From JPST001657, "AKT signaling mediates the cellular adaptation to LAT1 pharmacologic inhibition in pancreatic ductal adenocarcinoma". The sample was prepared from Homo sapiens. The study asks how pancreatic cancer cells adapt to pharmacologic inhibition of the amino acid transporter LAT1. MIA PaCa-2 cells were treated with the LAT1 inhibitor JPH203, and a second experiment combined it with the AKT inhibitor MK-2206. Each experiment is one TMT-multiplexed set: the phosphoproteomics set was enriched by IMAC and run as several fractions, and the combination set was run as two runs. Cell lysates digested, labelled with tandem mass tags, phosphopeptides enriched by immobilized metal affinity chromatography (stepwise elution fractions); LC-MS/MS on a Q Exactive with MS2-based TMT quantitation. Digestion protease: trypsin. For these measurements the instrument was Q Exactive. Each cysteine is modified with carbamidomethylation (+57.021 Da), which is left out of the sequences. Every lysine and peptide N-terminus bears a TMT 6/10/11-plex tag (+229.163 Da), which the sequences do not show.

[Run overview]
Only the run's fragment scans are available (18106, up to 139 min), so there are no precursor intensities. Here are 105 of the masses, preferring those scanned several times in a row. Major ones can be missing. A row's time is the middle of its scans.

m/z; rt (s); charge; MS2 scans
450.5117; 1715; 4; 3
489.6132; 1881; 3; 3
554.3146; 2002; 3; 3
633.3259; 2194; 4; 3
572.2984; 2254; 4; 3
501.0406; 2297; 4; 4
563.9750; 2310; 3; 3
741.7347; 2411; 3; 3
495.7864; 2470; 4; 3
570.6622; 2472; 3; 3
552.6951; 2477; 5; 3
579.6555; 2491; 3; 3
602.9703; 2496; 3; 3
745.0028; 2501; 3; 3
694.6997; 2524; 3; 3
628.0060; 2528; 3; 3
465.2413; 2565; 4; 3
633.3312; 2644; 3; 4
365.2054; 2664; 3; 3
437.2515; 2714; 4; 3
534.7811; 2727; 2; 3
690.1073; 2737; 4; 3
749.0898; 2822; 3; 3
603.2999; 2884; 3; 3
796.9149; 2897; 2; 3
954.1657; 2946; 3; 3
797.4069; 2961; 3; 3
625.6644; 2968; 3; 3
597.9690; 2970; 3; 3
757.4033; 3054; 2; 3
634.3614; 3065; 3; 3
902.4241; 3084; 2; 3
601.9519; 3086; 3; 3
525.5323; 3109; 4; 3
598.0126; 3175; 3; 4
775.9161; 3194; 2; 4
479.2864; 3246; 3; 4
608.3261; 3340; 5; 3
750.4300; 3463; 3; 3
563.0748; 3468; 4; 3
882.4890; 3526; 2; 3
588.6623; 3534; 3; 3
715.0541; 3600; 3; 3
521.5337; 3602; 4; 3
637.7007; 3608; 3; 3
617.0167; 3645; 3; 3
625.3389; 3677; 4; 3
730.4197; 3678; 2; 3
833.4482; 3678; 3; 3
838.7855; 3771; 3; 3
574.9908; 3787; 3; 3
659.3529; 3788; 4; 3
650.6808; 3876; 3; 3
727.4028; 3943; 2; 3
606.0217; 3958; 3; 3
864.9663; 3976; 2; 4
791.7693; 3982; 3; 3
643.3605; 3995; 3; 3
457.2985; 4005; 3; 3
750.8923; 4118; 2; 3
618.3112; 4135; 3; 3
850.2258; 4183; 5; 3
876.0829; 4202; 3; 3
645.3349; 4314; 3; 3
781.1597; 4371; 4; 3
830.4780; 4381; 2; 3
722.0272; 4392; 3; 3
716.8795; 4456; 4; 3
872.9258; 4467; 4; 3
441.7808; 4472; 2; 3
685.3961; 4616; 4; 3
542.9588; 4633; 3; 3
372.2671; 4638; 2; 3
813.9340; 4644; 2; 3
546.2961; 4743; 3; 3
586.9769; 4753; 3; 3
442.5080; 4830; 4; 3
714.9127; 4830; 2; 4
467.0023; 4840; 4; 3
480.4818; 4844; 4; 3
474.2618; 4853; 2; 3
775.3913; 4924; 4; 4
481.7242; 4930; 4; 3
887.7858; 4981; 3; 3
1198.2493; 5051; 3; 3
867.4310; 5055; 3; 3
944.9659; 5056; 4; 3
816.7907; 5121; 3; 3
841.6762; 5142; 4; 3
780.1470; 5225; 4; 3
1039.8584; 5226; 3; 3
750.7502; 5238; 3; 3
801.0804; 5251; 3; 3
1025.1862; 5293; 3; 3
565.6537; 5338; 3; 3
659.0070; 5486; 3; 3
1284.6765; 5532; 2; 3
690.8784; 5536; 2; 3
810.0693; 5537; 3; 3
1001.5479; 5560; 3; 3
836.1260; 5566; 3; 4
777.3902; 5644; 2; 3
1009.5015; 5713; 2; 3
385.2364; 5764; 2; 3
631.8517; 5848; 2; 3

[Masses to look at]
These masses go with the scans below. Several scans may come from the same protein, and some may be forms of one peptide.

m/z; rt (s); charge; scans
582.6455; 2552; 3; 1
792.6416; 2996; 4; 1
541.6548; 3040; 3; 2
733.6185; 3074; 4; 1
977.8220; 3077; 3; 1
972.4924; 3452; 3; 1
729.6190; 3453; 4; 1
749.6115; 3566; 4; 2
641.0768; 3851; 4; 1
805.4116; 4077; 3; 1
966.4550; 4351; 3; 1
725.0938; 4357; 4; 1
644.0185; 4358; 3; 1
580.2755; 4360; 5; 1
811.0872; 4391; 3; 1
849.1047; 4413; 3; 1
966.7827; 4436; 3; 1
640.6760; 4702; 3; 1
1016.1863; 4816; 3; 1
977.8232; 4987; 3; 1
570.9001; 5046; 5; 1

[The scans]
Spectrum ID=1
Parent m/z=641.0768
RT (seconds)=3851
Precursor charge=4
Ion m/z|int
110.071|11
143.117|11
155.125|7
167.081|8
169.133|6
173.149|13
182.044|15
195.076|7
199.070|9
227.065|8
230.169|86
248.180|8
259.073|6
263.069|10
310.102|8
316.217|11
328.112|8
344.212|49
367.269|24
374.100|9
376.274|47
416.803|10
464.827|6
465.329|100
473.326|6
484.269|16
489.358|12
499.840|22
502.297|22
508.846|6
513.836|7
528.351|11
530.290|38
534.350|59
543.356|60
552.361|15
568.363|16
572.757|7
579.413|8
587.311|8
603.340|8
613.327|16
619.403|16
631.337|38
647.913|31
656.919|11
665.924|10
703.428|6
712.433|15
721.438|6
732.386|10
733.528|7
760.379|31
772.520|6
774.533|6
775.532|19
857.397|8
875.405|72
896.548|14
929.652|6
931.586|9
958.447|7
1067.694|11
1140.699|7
Interpretation: NWTEDM(ox)EGGISS(ph)PVKK
ID confidence: fairly confident
Competing matches: NWTEDM(ox)EGGIS(ph)SPVKK (doubtful)
The site of the modification is ambiguous.
Protein: Nuclear factor 1 C-type (NFIC, P08651)
Peak identities (first sequence):
tag ion 230.17
int DM(ox) 263.07
a(1) 316.22
b(1) 344.21
y(2)^2 367.27
y(1) 376.27
y(3)^2 416.80
y(4)^2 465.33
y(5)-H3PO4^2 499.84
a(2) 502.30
b(2) 530.29
y(6)-H3PO4^2 543.36
a(3) 603.34
b(3)-H2O 613.33
b(3) 631.34
y(9)-H3PO4^2 656.92
y(10)-H3PO4^2 721.44
a(4) 732.39
y(2) 733.53
b(4) 760.38
b(5)-H2O 857.40
b(5) 875.41
y(4) 929.65
b(6)-CH4SO 958.45

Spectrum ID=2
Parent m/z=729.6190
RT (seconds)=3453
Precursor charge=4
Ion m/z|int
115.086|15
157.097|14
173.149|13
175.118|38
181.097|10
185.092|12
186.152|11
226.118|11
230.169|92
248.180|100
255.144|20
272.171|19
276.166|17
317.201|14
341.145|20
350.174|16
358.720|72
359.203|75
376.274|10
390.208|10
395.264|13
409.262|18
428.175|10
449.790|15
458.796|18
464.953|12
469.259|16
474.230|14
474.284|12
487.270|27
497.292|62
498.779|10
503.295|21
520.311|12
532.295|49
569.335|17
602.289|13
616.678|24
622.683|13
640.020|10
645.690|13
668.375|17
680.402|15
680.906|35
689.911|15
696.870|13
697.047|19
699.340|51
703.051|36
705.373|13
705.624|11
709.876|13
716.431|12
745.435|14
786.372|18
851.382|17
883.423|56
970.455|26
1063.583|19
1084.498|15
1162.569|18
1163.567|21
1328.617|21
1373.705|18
Interpretation: KTEMDKS(ph)PFNSPSPQDSPR
ID confidence: confident
Protein: Nuclear factor 1 C-type (NFIC, P08651)
Peak identities:
y(1) 175.12
tag ion 230.17
y(2)-NH3 255.14
y(2) 272.17
int PQD 341.15
y(6)^2 350.17
y(3) 359.20
b(3)^2 409.26
int SPQD 428.18
y(4) 474.23
b(6)^3 474.28
b(5)^2 532.30
y(5) 602.29
y(6) 699.34
b(7)-H3PO4^2 745.44
y(7) 786.37
y(8) 883.42
y(9) 970.46
b(5) 1063.58
y(10) 1084.50
y(12) 1328.62

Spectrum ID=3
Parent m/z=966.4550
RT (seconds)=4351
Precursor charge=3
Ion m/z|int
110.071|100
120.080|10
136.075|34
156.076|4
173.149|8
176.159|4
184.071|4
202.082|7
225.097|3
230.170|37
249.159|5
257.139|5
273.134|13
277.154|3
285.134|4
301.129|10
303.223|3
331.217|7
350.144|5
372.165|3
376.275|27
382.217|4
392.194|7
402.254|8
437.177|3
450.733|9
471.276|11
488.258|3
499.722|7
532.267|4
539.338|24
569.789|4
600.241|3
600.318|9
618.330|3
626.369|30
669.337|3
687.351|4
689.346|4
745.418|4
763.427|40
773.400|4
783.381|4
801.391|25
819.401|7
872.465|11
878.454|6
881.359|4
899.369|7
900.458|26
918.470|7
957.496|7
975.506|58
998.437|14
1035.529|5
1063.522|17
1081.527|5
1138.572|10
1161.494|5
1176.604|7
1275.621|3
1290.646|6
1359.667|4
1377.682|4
Interpretation: TAS(ph)ESNVYLNSFHYPDHSYK
ID confidence: tentative
Competing matches: TASES(ph)NVYLNSFHYPDHSYK (tentative)
The site of the modification is ambiguous.
Protein: Pleckstrin homology-like domain family B member 2 (PHLDB2, Q86SQ0)
Peak identities (first sequence):
immonium H 110.07
immonium F 120.08
immonium Y 136.08
int SN-H2O 184.07
int SN 202.08
int HS 225.10
tag ion 230.17
int YL-CO 249.16
int FH-CO 257.14
int HY-CO 273.13
int YL 277.15
int FH 285.13
int HY 301.13
a(1) 303.22
b(1) 331.22
int PDH 350.14
int SFH 372.17
y(1) 376.28
y(4)^2 382.22
b(2) 402.25
int PDHS 437.18
b(3)-H3PO4 471.28
y(6)^2 488.26
y(2) 539.34
y(7)^2 569.79
int PDHSY 600.24
b(4)-H3PO4 600.32
y(3) 626.37
b(5)-H3PO4 687.35
y(4)-H2O 745.42
y(4) 763.43
b(6)-H3PO4 801.39
y(5) 878.45
b(6)-H2O 881.36
b(6) 899.37
b(7)-H3PO4 900.46
y(6)-H2O 957.50
y(6) 975.51
b(7) 998.44
b(8)-H3PO4 1063.52
y(7) 1138.57
b(8) 1161.49
b(9)-H3PO4 1176.60
y(8) 1275.62
b(10)-H3PO4 1290.65
b(11)-H3PO4 1377.68

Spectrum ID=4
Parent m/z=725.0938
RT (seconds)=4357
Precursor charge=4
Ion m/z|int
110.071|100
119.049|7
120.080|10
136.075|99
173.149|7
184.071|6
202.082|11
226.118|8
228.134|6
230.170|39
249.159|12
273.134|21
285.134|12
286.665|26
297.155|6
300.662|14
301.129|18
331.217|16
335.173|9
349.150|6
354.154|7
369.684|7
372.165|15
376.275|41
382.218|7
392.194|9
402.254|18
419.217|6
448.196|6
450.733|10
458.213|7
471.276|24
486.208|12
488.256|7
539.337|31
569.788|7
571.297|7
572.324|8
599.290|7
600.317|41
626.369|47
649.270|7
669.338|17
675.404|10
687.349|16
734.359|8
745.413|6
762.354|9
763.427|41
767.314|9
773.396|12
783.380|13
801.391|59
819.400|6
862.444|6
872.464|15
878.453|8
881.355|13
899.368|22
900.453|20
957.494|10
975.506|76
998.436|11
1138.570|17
Interpretation: TAS(ph)ESNVYLNSFHYPDHSYK
ID confidence: confident
Protein: Pleckstrin homology-like domain family B member 2 (PHLDB2, Q86SQ0)
Peak identities:
immonium H 110.07
immonium F 120.08
immonium Y 136.08
int SN-H2O 184.07
int SN 202.08
int LN 228.13
tag ion 230.17
int HY-CO 273.13
int FH 285.13
int HY 301.13
b(1) 331.22
int NSF 349.15
int SFH-H2O 354.15
int SFH 372.17
y(1) 376.28
y(4)^2 382.22
b(2) 402.25
int FHY 448.20
b(3)-H3PO4 471.28
int NSFH 486.21
y(6)^2 488.26
y(2) 539.34
y(7)^2 569.79
b(4)-H3PO4 600.32
y(3) 626.37
b(5)-H3PO4 687.35
y(4)-H2O 745.41
y(4) 763.43
b(5)-H2O 767.31
b(6)-H3PO4 801.39
y(5) 878.45
b(6)-H2O 881.36
b(6) 899.37
b(7)-H3PO4 900.45
y(6)-H2O 957.49
y(6) 975.51
b(7) 998.44
y(7) 1138.57

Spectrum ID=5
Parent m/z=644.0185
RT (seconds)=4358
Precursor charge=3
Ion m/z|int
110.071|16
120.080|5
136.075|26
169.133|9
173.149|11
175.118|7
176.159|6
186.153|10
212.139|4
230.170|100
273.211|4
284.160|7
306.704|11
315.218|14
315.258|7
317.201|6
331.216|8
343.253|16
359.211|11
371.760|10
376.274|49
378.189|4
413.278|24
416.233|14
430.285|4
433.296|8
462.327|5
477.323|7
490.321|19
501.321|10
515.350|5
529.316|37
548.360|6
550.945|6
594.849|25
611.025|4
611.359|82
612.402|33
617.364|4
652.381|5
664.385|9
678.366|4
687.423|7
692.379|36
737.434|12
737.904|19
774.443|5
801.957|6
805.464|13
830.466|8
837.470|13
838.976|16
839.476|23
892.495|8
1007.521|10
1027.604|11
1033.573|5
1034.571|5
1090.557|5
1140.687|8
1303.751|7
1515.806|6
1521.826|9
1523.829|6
Interpretation: EGLYLSDT(ph)LPRK
ID confidence: confident
Protein: Pleckstrin homology-like domain family B member 2 (PHLDB2, Q86SQ0)
Peak identities:
immonium Y 136.08
tag ion 230.17
y(3)-NH3^2 306.70
y(3)^2 315.22
a(1) 331.22
b(1) 359.21
y(4)^2 371.76
y(1) 376.27
y(5)-H3PO4^2 413.28
b(2) 416.23
a(3) 501.32
y(2)-NH3 515.35
b(3) 529.32
prec-H3PO4^3 611.36
y(3)-NH3 612.40
y(9)-H3PO4^2 652.38
a(4) 664.39
b(4) 692.38
y(11)-H3PO4^2 737.43
b(5) 805.46
b(6) 892.50
b(7) 1007.52
y(7)-H3PO4 1027.60
b(8)-H3PO4 1090.56
y(8)-H3PO4 1140.69
y(9)-H3PO4 1303.75

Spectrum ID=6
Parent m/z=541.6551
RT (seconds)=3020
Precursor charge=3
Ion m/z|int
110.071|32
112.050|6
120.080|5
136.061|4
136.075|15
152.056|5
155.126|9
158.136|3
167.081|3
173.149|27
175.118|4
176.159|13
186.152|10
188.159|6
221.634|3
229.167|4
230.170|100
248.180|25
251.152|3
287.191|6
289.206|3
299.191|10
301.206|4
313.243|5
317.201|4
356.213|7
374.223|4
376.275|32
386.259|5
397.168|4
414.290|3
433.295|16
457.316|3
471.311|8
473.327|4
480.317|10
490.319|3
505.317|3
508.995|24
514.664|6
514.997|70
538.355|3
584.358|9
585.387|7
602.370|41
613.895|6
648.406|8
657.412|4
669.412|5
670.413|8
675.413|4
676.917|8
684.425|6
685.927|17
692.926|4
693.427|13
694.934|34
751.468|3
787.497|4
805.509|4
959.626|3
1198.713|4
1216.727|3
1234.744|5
Interpretation: S(ph)GPIKPEK
ID confidence: confident
Protein: Tudor domain-containing protein 3 (TDRD3, Q9H7E2)
Peak identities:
tag ion 230.17
b(2)-H3PO4 356.21
y(1) 376.28
b(1) 397.17
y(4)-H2O^2 471.31
y(4)^2 480.32
y(2) 505.32
prec-H3PO4^3 509.00
y(3)-H2O 584.36
y(6)^2 585.39
y(3) 602.37
y(7)^2 613.90
y(4) 959.63

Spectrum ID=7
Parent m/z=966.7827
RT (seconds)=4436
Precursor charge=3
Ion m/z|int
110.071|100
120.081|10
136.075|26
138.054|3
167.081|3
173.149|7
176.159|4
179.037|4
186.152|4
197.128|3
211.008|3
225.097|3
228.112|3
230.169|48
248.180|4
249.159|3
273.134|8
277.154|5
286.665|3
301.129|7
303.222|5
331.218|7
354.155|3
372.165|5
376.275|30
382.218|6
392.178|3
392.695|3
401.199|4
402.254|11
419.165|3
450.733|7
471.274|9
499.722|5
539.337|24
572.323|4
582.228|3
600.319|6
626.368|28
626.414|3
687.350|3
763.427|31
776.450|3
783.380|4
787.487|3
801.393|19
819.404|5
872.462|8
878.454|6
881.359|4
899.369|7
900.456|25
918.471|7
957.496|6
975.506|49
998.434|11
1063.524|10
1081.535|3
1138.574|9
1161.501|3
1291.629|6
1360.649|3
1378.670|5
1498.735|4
Compared with scan 4, the neutral mass is about 0.98 Da heavier. Recurring here: that scan's y(1), y(2), y(3), y(4), y(4)^2, y(5), y(6) and y(7).
Interpretation: TAS(ph)ESNVYLN(deam)SFHYPDHSYK
ID confidence: fairly confident
Protein: Pleckstrin homology-like domain family B member 2 (PHLDB2, Q86SQ0)
Peak identities:
immonium H 110.07
immonium F 120.08
immonium Y 136.08
int HS 225.10
tag ion 230.17
int YL-CO 249.16
int HY-CO 273.13
int YL 277.15
int HY 301.13
a(1) 303.22
b(1) 331.22
int SFH-H2O 354.16
int SFH 372.17
y(1) 376.28
y(4)^2 382.22
int YLN(deam) 392.18
b(2) 402.25
b(3)-H3PO4 471.27
y(2) 539.34
b(4)-H3PO4 600.32
y(3) 626.37
b(5)-H3PO4 687.35
y(4) 763.43
b(6)-H3PO4 801.39
y(5) 878.45
b(6)-H2O 881.36
b(6) 899.37
b(7)-H3PO4 900.46
y(6)-H2O 957.50
y(6) 975.51
b(7) 998.43
b(8)-H3PO4 1063.52
y(7) 1138.57
b(8) 1161.50
b(10)-H3PO4 1291.63
b(11)-H3PO4 1378.67

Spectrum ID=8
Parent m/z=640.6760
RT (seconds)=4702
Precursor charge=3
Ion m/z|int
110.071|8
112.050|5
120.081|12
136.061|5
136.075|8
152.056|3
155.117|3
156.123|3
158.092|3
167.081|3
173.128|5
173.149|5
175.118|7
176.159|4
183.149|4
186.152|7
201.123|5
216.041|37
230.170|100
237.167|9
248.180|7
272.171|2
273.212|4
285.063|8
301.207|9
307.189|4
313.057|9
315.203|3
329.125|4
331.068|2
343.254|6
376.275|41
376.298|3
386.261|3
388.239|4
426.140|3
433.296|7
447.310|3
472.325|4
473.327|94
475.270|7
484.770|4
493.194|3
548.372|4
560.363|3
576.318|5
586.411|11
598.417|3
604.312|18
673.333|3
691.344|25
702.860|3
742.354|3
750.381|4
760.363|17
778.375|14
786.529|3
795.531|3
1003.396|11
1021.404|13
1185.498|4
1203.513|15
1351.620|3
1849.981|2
Interpretation: ASSESSY(ph)LSILPK
ID confidence: confident
Protein: Pleckstrin homology-like domain family B member 2 (PHLDB2, Q86SQ0)
Peak identities:
immonium Y 136.08
int LS-CO 173.13
int LS 201.12
immonium Y(ph) 216.04
tag ion 230.17
y(2)^2 237.17
a(1) 273.21
b(1) 301.21
int SY(ph)-H2O 313.06
int SY(ph) 331.07
y(1) 376.28
b(2) 388.24
y(2) 473.33
b(3) 475.27
a(4) 576.32
y(3) 586.41
b(4) 604.31
b(5)-H2O 673.33
b(5) 691.34
a(6) 750.38
b(6)-H2O 760.36
b(6) 778.38
y(5) 786.53
b(7)-H2O 1003.40
b(7) 1021.40
b(9)-H2O 1203.51

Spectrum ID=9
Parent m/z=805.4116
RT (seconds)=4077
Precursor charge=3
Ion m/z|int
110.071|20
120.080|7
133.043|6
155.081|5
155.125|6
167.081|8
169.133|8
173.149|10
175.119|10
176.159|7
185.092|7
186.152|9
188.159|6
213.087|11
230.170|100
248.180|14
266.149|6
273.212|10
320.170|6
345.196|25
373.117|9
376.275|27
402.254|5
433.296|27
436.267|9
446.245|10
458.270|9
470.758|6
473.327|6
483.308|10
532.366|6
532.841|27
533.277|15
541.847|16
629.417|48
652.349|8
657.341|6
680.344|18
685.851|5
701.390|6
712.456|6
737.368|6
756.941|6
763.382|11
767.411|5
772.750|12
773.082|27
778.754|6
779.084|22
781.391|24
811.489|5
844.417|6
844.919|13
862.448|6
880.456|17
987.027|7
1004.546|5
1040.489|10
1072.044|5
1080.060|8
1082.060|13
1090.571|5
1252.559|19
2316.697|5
Interpretation: DTSFTVCPDVPRT(ph)PVGK
ID confidence: confident
Protein: M-phase inducer phosphatase 3 (CDC25C, P30307)
Peak identities:
immonium F 120.08
immonium C(cam) 133.04
int PD-CO 185.09
int PD 213.09
tag ion 230.17
b(1) 345.20
int CPD 373.12
y(1) 376.28
y(2) 433.30
b(2) 446.25
y(7)-H3PO4^2 483.31
y(3) 532.37
y(8)-H3PO4^2 532.84
b(3) 533.28
y(4) 629.42
a(4) 652.35
b(4) 680.34
y(5)-H3PO4 712.46
b(5)-H2O 763.38
prec-H3PO4^3 772.75
prec-H3PO4^3 iso1 773.08
b(5) 781.39
b(13)-H3PO4^2 844.42
b(6)-H2O 862.45
b(6) 880.46
b(7) 1040.49
b(9) 1252.56

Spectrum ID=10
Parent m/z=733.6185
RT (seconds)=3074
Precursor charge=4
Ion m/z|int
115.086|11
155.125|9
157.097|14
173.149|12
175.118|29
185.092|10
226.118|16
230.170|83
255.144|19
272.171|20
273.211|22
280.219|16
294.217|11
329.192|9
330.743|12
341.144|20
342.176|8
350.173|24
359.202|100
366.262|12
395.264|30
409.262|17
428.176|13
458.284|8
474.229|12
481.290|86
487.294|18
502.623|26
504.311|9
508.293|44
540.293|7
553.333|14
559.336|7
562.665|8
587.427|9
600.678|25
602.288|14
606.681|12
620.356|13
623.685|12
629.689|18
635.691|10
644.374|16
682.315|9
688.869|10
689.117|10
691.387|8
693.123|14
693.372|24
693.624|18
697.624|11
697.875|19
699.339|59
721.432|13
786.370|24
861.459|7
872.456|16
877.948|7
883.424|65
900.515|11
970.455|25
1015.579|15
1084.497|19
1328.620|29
Against scan 2, this peptide measures about 16.00 Da heavier. Shared peaks include scan 2's y(5), y(6), y(6)^2, y(7), y(8), y(9), y(10) and y(12). Shifted by that mass, divided by the ion's charge: scan 2's b(5)^2 to 540.29.
Interpretation: KTEM(ox)DKS(ph)PFNSPSPQDSPR
ID confidence: confident
Protein: Nuclear factor 1 C-type (NFIC, P08651)
Peak identities:
y(1) 175.12
tag ion 230.17
y(2)-NH3 255.14
y(2) 272.17
b(1)^2 294.22
int PQD 341.14
y(3)-NH3 342.18
y(6)^2 350.17
y(3) 359.20
b(3)^2 409.26
int SPQD 428.18
y(4) 474.23
b(5)^2 540.29
b(1) 587.43
y(5) 602.29
y(6)-NH3 682.32
y(6) 699.34
y(7) 786.37
y(14)-H3PO4^2 877.95
y(8) 883.42
y(9) 970.46
b(5)-CH4SO 1015.58
y(10) 1084.50
y(12) 1328.62

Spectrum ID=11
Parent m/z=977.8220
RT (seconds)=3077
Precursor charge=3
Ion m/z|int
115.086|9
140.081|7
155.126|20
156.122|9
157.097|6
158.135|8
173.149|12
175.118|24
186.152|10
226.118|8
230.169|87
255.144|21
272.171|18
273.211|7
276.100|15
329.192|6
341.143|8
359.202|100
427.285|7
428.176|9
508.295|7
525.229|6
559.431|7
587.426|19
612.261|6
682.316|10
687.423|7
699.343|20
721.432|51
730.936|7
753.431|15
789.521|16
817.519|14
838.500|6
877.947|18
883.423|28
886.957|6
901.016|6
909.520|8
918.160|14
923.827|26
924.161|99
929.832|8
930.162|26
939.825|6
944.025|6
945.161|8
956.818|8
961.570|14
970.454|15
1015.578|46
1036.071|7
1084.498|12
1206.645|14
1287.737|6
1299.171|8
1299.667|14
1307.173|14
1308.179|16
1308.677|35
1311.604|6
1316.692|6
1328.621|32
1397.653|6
Same neutral mass as scan 10, at another charge and at about the same time. The peaks in common include scan 10's y(1), y(2), y(3), y(6), y(8), y(9), y(10) and y(12).
Interpretation: KTEM(ox)DKS(ph)PFNSPSPQDSPR
ID confidence: confident
Protein: Nuclear factor 1 C-type (NFIC, P08651)
Peak identities:
y(1) 175.12
tag ion 230.17
y(2)-NH3 255.14
y(2) 272.17
int PQD 341.14
y(3) 359.20
int SPQD 428.18
int PSPQD 525.23
a(1) 559.43
b(1) 587.43
int PSPQDS 612.26
y(6)-NH3 682.32
y(6) 699.34
b(7)-H3PO4^2 753.43
a(3) 789.52
b(3) 817.52
y(14)-H3PO4^2 877.95
y(8) 883.42
prec-H3PO4^3 945.16
y(9) 970.45
b(5)-CH4SO 1015.58
y(10) 1084.50
y(12)-NH3 1311.60
y(12) 1328.62

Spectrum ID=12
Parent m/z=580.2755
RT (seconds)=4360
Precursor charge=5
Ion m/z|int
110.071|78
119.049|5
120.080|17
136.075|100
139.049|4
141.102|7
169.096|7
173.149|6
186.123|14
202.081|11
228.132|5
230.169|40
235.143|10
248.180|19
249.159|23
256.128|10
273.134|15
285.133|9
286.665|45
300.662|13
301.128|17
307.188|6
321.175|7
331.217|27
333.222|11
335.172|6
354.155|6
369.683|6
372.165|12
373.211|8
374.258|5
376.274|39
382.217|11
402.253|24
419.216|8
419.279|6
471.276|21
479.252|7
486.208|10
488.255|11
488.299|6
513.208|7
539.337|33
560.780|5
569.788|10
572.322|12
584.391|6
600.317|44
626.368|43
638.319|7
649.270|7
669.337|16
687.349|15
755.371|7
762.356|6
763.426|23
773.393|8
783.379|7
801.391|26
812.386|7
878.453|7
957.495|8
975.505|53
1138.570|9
The same neutral mass as scan 4, in a different charge state and at about the same time. Recurring here: scan 4's y(3), y(4), y(4)^2, y(5), y(6), y(6)^2, y(7) and y(7)^2.
Interpretation: TAS(ph)ESNVYLNSFHYPDHSYK
ID confidence: fairly confident
Protein: Pleckstrin homology-like domain family B member 2 (PHLDB2, Q86SQ0)
Peak identities:
immonium H 110.07
immonium F 120.08
immonium Y 136.08
int SN 202.08
int LN 228.13
tag ion 230.17
int HY-CO 273.13
int FH 285.13
int HY 301.13
b(1) 331.22
int SFH-H2O 354.16
int SFH 372.17
y(4)-H2O^2 373.21
a(2) 374.26
y(1) 376.27
y(4)^2 382.22
b(2) 402.25
b(3)-H3PO4 471.28
y(6)-H2O^2 479.25
int NSFH 486.21
y(6)^2 488.26
int HYPD 513.21
y(2) 539.34
y(7)-H2O^2 560.78
y(7)^2 569.79
b(4)-H3PO4 600.32
y(3) 626.37
y(8)^2 638.32
b(5)-H3PO4 687.35
y(10)^2 755.37
y(4) 763.43
b(6)-H3PO4 801.39
y(11)^2 812.39
y(5) 878.45
y(6)-H2O 957.50
y(6) 975.51
y(7) 1138.57

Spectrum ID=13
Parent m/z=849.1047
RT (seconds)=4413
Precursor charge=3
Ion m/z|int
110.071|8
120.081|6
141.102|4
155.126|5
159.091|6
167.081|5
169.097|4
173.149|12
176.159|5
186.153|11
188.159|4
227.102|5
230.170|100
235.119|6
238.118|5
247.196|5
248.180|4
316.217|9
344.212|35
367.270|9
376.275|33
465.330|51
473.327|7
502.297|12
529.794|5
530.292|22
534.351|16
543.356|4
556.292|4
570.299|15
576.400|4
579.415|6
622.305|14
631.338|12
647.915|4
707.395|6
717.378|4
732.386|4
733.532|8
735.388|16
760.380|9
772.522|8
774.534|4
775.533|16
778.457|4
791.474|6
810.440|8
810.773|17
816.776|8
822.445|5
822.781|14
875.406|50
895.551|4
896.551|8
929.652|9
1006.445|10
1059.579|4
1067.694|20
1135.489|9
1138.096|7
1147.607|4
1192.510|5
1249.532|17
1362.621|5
Compared with scan 1, this peptide measures about 15.99 Da lighter. Recurring here: that scan's b(3), b(4), b(5), y(1), y(2), y(2)^2, y(4) and y(4)^2.
Interpretation: NWTEDMEGGISS(ph)PVKK
ID confidence: fairly confident
Competing matches: NWTEDMEGGIS(ph)SPVKK (doubtful)
The site of the modification is ambiguous.
Protein: Nuclear factor 1 C-type (NFIC, P08651)
Peak identities (first sequence):
immonium W 159.09
tag ion 230.17
a(1) 316.22
b(1) 344.21
y(2)^2 367.27
y(1) 376.28
y(4)^2 465.33
a(2) 502.30
b(2) 530.29
y(6)-H3PO4^2 543.36
b(3) 631.34
a(4) 732.39
y(2) 733.53
b(4) 760.38
b(5) 875.41
y(4) 929.65
b(6) 1006.45
b(7) 1135.49
b(8) 1192.51
b(9) 1249.53
b(10) 1362.62

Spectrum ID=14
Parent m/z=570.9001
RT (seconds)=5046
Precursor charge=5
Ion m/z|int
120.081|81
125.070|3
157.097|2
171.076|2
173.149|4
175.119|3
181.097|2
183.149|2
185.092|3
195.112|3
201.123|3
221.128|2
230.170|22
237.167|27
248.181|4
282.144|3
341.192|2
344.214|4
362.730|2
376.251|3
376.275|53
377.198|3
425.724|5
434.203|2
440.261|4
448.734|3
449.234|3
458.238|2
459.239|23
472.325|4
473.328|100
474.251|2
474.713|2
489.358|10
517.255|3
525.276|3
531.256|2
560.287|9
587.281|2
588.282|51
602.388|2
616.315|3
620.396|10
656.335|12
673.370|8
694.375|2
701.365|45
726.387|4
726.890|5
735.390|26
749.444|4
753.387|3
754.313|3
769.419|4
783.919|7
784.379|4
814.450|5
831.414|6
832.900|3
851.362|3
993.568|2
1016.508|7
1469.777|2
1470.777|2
Interpretation: NDELLSDLTRT(ph)PPPPSSTFPK
ID confidence: leaning
Competing matches: NDELLSDLT(ph)RTPPPPSSTFPK (doubtful)
The site of the modification is ambiguous.
Protein: Pleckstrin homology-like domain family B member 2 (PHLDB2, Q86SQ0)
Peak identities (first sequence):
immonium F 120.08
int PS-CO 157.10
int PS 185.09
int PP 195.11
int LS 201.12
tag ion 230.17
y(2)^2 237.17
int PPS 282.14
b(1) 344.21
y(1) 376.28
b(2) 459.24
y(2) 473.33
a(3) 560.29
b(3) 588.28
y(3)-H2O 602.39
y(3) 620.40
a(4) 673.37
b(4) 701.37
b(11)-H3PO4^2 735.39
b(12)-H3PO4^2 783.92
b(11)^2 784.38
b(5) 814.45
b(12)^2 832.90
b(7) 1016.51
b(11)-H3PO4 1469.78
b(11)-H3PO4 iso1 1470.78

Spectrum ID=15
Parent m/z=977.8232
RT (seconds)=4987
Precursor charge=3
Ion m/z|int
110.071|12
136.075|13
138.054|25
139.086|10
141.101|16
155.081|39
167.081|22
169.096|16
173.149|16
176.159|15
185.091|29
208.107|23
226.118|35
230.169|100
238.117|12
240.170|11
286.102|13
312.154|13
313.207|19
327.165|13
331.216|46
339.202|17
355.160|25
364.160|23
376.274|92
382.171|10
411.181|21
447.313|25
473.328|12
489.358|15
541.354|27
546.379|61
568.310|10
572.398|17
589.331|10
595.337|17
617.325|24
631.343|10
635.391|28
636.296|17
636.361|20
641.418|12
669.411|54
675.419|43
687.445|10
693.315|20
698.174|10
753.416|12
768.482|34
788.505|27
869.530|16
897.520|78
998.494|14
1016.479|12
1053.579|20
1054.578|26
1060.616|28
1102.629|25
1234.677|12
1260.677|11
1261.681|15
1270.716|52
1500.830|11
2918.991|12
Interpretation: T(ph)PQGPPEIYSDTQFPSLQSTAK with an M+1 precursor
ID confidence: fairly confident
Protein: Protein CDV3 homolog (CDV3, Q9UKY7)
Peak identities:
immonium Y 136.08
tag ion 230.17
y(1) 376.27
b(1) 411.18
y(2) 447.31
b(4)-H3PO4 595.34
y(4) 635.39
b(3) 636.30
b(4) 693.32
y(8) 1060.62

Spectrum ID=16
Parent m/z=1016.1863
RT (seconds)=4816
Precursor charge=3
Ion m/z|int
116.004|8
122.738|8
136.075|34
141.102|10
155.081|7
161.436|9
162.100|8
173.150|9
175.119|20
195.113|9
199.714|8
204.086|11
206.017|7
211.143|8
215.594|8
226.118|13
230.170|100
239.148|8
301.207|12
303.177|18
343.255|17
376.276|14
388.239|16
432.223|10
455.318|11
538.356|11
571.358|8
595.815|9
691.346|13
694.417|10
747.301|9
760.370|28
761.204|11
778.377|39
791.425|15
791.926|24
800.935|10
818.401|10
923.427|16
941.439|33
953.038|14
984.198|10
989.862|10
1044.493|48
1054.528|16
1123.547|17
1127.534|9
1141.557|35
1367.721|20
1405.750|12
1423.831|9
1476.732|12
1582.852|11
Relative to scan 8, this peptide measures about 1126.53 Da heavier. Recurring here: that scan's b(1), b(2), b(5) and b(6).
Interpretation: ASSESSYLSILPKT(ph)PEGISEEQR
ID confidence: confident
Protein: Pleckstrin homology-like domain family B member 2 (PHLDB2, Q86SQ0)
Peak identities:
immonium Y 136.08
y(1) 175.12
int LP 211.14
tag ion 230.17
b(1) 301.21
y(2) 303.18
b(2) 388.24
y(3) 432.22
int PK 455.32
b(5) 691.35
b(6)-H2O 760.37
b(6) 778.38
y(12)-H3PO4^2 791.43
y(12)-H3PO4^2 iso1 791.93
y(7) 818.40
b(7)-H2O 923.43
b(7) 941.44
b(14)-H3PO4^2 953.04
y(9) 1044.49
b(8) 1054.53
b(9)-H2O 1123.55
y(10)-H3PO4 1127.53
b(9) 1141.56
b(11) 1367.72

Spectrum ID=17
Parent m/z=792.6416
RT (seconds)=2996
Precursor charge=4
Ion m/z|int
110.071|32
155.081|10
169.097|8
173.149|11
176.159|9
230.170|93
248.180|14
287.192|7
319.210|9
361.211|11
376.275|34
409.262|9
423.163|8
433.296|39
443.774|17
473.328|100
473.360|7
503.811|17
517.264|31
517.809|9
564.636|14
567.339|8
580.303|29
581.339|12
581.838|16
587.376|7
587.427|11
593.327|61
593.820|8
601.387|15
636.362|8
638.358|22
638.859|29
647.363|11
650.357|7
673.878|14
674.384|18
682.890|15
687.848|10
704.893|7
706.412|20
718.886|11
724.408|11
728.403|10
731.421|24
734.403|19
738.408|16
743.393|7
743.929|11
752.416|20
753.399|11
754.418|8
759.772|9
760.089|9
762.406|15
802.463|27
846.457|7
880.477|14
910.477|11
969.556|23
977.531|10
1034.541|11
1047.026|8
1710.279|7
Interpretation: GSHS(ph)PQRPQLHSPAQSEGPSSLCGK
ID confidence: leaning
Competing matches: GS(ph)HSPQRPQLHSPAQSEGPSSLCGK (doubtful)
The site of the modification is ambiguous.
Protein: Zinc finger and BTB domain-containing protein 48 (ZBTB48, P10074)
Peak identities (first sequence):
immonium H 110.07
tag ion 230.17
b(1) 287.19
y(1) 376.28
y(2) 433.30
b(4)-H3PO4 580.30
y(3) 593.33
b(9)-H3PO4^2 593.82
b(10)-H3PO4^2 650.36
y(4) 706.41
b(11)-H3PO4^2 718.89
b(12)-H3PO4^2 762.41
b(14)-H3PO4^2 846.46
y(6) 880.48
b(15)-H3PO4^2 910.48
y(7) 977.53
y(8) 1034.54
b(18)-H3PO4^2 1047.03

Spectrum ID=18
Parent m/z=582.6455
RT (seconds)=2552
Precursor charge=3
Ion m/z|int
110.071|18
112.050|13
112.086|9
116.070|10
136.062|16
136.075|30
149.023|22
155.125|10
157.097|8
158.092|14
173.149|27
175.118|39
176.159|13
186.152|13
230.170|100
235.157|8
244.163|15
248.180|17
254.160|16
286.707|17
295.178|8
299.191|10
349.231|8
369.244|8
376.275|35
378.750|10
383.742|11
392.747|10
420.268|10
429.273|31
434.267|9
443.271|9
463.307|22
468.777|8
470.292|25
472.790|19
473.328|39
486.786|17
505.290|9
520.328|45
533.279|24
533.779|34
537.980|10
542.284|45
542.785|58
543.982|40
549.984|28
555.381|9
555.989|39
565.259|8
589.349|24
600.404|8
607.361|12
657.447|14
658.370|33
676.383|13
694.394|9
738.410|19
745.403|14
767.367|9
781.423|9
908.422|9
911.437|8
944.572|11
Interpretation: RTLPS(ph)TSSSGSK
ID confidence: tentative
Competing matches: RTLPST(ph)SSSGSK (doubtful)
The site of the modification is ambiguous.
Protein: Nuclear factor 1 C-type (NFIC, P08651)
Peak identities (first sequence):
immonium R-NH3 112.09
tag ion 230.17
b(2)-H2O^2 235.16
b(2)^2 244.16
y(4)-H2O^2 295.18
b(4)^2 349.23
y(1) 376.28
b(5)-H3PO4^2 383.74
b(6)-H3PO4^2 434.27
y(2) 463.31
b(2)-NH3 470.29
y(3) 520.33
prec-H3PO4^3 549.98
y(4)-H2O 589.35
b(3) 600.40
y(4) 607.36
y(5)-H2O 676.38
y(5) 694.39
y(6) 781.42

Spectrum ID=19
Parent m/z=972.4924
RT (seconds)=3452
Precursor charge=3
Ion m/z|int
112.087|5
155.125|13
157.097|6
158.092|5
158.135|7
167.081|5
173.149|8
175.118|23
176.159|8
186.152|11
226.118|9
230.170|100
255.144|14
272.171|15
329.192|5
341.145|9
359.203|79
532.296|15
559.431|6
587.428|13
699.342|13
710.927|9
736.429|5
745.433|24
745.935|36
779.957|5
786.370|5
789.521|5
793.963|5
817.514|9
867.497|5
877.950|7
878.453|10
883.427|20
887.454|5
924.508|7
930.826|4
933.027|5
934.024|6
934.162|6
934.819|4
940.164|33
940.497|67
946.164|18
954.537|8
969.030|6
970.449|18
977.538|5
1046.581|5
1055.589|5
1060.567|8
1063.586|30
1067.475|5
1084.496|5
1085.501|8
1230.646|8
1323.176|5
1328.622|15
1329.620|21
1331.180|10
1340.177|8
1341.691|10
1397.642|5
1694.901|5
Same neutral mass as scan 2, at another charge and at about the same time. Recurring here: scan 2's y(2), y(3), y(6), y(7), y(8), y(9), y(10) and y(12).
Interpretation: KTEMDKS(ph)PFNSPSPQDSPR
ID confidence: confident
Protein: Nuclear factor 1 C-type (NFIC, P08651)
Peak identities:
immonium R-NH3 112.09
y(1)-NH3 158.09
y(1) 175.12
int PQ 226.12
tag ion 230.17
y(2)-NH3 255.14
y(2) 272.17
int PQD 341.15
y(3) 359.20
b(5)^2 532.30
a(1) 559.43
b(1) 587.43
y(6) 699.34
b(6)^2 710.93
b(7)-H3PO4^2 745.43
b(7)-H3PO4^2 iso1 745.94
y(7) 786.37
a(3) 789.52
b(8)-H3PO4^2 793.96
b(3) 817.51
b(9)-H3PO4^2 867.50
y(14)-H3PO4^2 877.95
y(14)-H3PO4^2 iso1 878.45
y(8) 883.43
b(10)-H3PO4^2 924.51
y(9) 970.45
b(5) 1063.59
y(10)-NH3 1067.48
y(10) 1084.50
y(12) 1328.62
y(12) iso1 1329.62
y(13)-H3PO4 1397.64

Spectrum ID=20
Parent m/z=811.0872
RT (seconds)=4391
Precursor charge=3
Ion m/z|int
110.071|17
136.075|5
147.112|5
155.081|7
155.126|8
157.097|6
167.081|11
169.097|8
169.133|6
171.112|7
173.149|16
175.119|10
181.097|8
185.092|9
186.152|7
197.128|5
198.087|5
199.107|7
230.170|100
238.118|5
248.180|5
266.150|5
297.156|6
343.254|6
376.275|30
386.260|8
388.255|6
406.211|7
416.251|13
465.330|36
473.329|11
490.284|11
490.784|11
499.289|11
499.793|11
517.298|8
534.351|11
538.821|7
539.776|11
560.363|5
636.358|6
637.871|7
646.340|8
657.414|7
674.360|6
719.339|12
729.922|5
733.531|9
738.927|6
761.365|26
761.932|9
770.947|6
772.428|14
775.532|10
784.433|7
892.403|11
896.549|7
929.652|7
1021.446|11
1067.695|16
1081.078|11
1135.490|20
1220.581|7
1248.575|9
Compared with scan 13, this peptide measures about 114.05 Da lighter. The peaks in common include that scan's y(1), y(2), y(4) and y(4)^2. Moved by the same mass: scan 13's b(2) to 416.25 (b(1) here), b(3) to 517.30 (b(2) here), b(4) to 646.34 (b(3) here), b(5) to 761.37 (b(4) here), b(6) to 892.40 (b(5) here).
Interpretation: WTEDMEGGISS(ph)PVKK
ID confidence: fairly confident
Competing matches: WTEDMEGGIS(ph)SPVKK (doubtful)
The site of the modification is ambiguous.
Protein: Nuclear factor 1 C-type (NFIC, P08651)
Peak identities (first sequence):
tag ion 230.17
y(1) 376.28
a(1) 388.26
b(1) 416.25
y(4)^2 465.33
b(2)-H2O 499.29
b(2) 517.30
b(3) 646.34
y(2) 733.53
b(4) 761.37
b(5) 892.40
y(4) 929.65
b(6) 1021.45
b(8) 1135.49
a(9) 1220.58
b(9) 1248.58

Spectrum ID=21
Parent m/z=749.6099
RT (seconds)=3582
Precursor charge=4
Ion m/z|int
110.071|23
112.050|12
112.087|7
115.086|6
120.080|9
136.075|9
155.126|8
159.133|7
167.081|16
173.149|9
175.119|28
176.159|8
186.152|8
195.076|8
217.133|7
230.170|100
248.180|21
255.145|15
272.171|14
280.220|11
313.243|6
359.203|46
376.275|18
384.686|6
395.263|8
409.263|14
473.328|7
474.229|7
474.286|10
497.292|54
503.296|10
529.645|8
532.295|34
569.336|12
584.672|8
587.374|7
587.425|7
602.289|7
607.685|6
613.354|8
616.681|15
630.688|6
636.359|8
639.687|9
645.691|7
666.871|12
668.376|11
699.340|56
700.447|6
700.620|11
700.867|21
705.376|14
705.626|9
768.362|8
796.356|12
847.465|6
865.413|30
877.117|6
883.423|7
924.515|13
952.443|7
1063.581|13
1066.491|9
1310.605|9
Compared with scan 19, the neutral mass is about 79.96 Da heavier. Shared peaks include scan 19's b(1), b(5), b(5)^2, y(1), y(2), y(3) and y(6).
Interpretation: KTEMDKS(ph)PFNSPS(ph)PQDSPR
ID confidence: fairly confident
Competing matches: KTEMDKS(ph)PFNS(ph)PSPQDSPR (doubtful)
The site of the modification is ambiguous.
Protein: Nuclear factor 1 C-type (NFIC, P08651)
Peak identities (first sequence):
immonium R-NH3 112.09
immonium F 120.08
y(1) 175.12
tag ion 230.17
y(2)-NH3 255.15
y(2) 272.17
y(3) 359.20
y(7)-H3PO4^2 384.69
b(3)^2 409.26
y(4) 474.23
b(6)^3 474.29
b(5)^2 532.30
b(1) 587.43
y(5) 602.29
y(6) 699.34
y(7)-H3PO4 768.36
y(8)-H3PO4 865.41
b(10)-H3PO4^2 924.52
y(9)-H3PO4 952.44
b(5) 1063.58
y(10)-H3PO4 1066.49
y(12)-H3PO4 1310.61

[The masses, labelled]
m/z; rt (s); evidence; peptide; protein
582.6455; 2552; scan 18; RTLPS(ph)TSSSGSK (site uncertain); NFIC
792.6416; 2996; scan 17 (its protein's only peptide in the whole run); GSHS(ph)PQRPQLHSPAQSEGPSSLCGK (site uncertain); ZBTB48 (rests on one peptide)
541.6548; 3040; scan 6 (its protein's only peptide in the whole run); S(ph)GPIKPEK; TDRD3 (rests on one peptide)
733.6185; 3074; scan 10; KTEM(ox)DKS(ph)PFNSPSPQDSPR; NFIC
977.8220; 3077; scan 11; KTEM(ox)DKS(ph)PFNSPSPQDSPR; NFIC
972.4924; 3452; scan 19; KTEMDKS(ph)PFNSPSPQDSPR; NFIC
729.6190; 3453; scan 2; KTEMDKS(ph)PFNSPSPQDSPR; NFIC
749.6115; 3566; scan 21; KTEMDKS(ph)PFNSPS(ph)PQDSPR (site uncertain); NFIC
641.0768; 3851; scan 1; NWTEDM(ox)EGGISS(ph)PVKK (site uncertain); NFIC
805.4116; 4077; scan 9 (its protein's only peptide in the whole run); DTSFTVCPDVPRT(ph)PVGK; CDC25C (rests on one peptide)
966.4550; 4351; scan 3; TAS(ph)ESNVYLNSFHYPDHSYK (site uncertain); PHLDB2
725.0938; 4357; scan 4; TAS(ph)ESNVYLNSFHYPDHSYK; PHLDB2
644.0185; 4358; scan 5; EGLYLSDT(ph)LPRK; PHLDB2
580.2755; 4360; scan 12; TAS(ph)ESNVYLNSFHYPDHSYK; PHLDB2
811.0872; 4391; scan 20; WTEDMEGGISS(ph)PVKK (site uncertain); NFIC
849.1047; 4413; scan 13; NWTEDMEGGISS(ph)PVKK (site uncertain); NFIC
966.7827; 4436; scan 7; TAS(ph)ESNVYLN(deam)SFHYPDHSYK; PHLDB2
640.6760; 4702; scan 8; ASSESSY(ph)LSILPK; PHLDB2
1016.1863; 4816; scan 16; ASSESSYLSILPKT(ph)PEGISEEQR; PHLDB2
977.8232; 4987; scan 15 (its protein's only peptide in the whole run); T(ph)PQGPPEIYSDTQFPSLQSTAK with an M+1 precursor; CDV3 (rests on one peptide)
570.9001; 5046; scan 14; NDELLSDLTRT(ph)PPPPSSTFPK (site uncertain); PHLDB2

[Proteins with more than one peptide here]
- Scans 1, 2, 10, 11, 13, 18, 19, 20 and 21: 4 peptides of Nuclear factor 1 C-type (NFIC, P08651). These scans cover residues 269-280 and 312-345 of its 508 residues.
- Scans 3, 4, 5, 7, 8, 12, 14 and 16: 5 peptides of Pleckstrin homology-like domain family B member 2 (PHLDB2, Q86SQ0). These scans cover residues 540-583, 891-902 and 978-997 of its 1253 residues.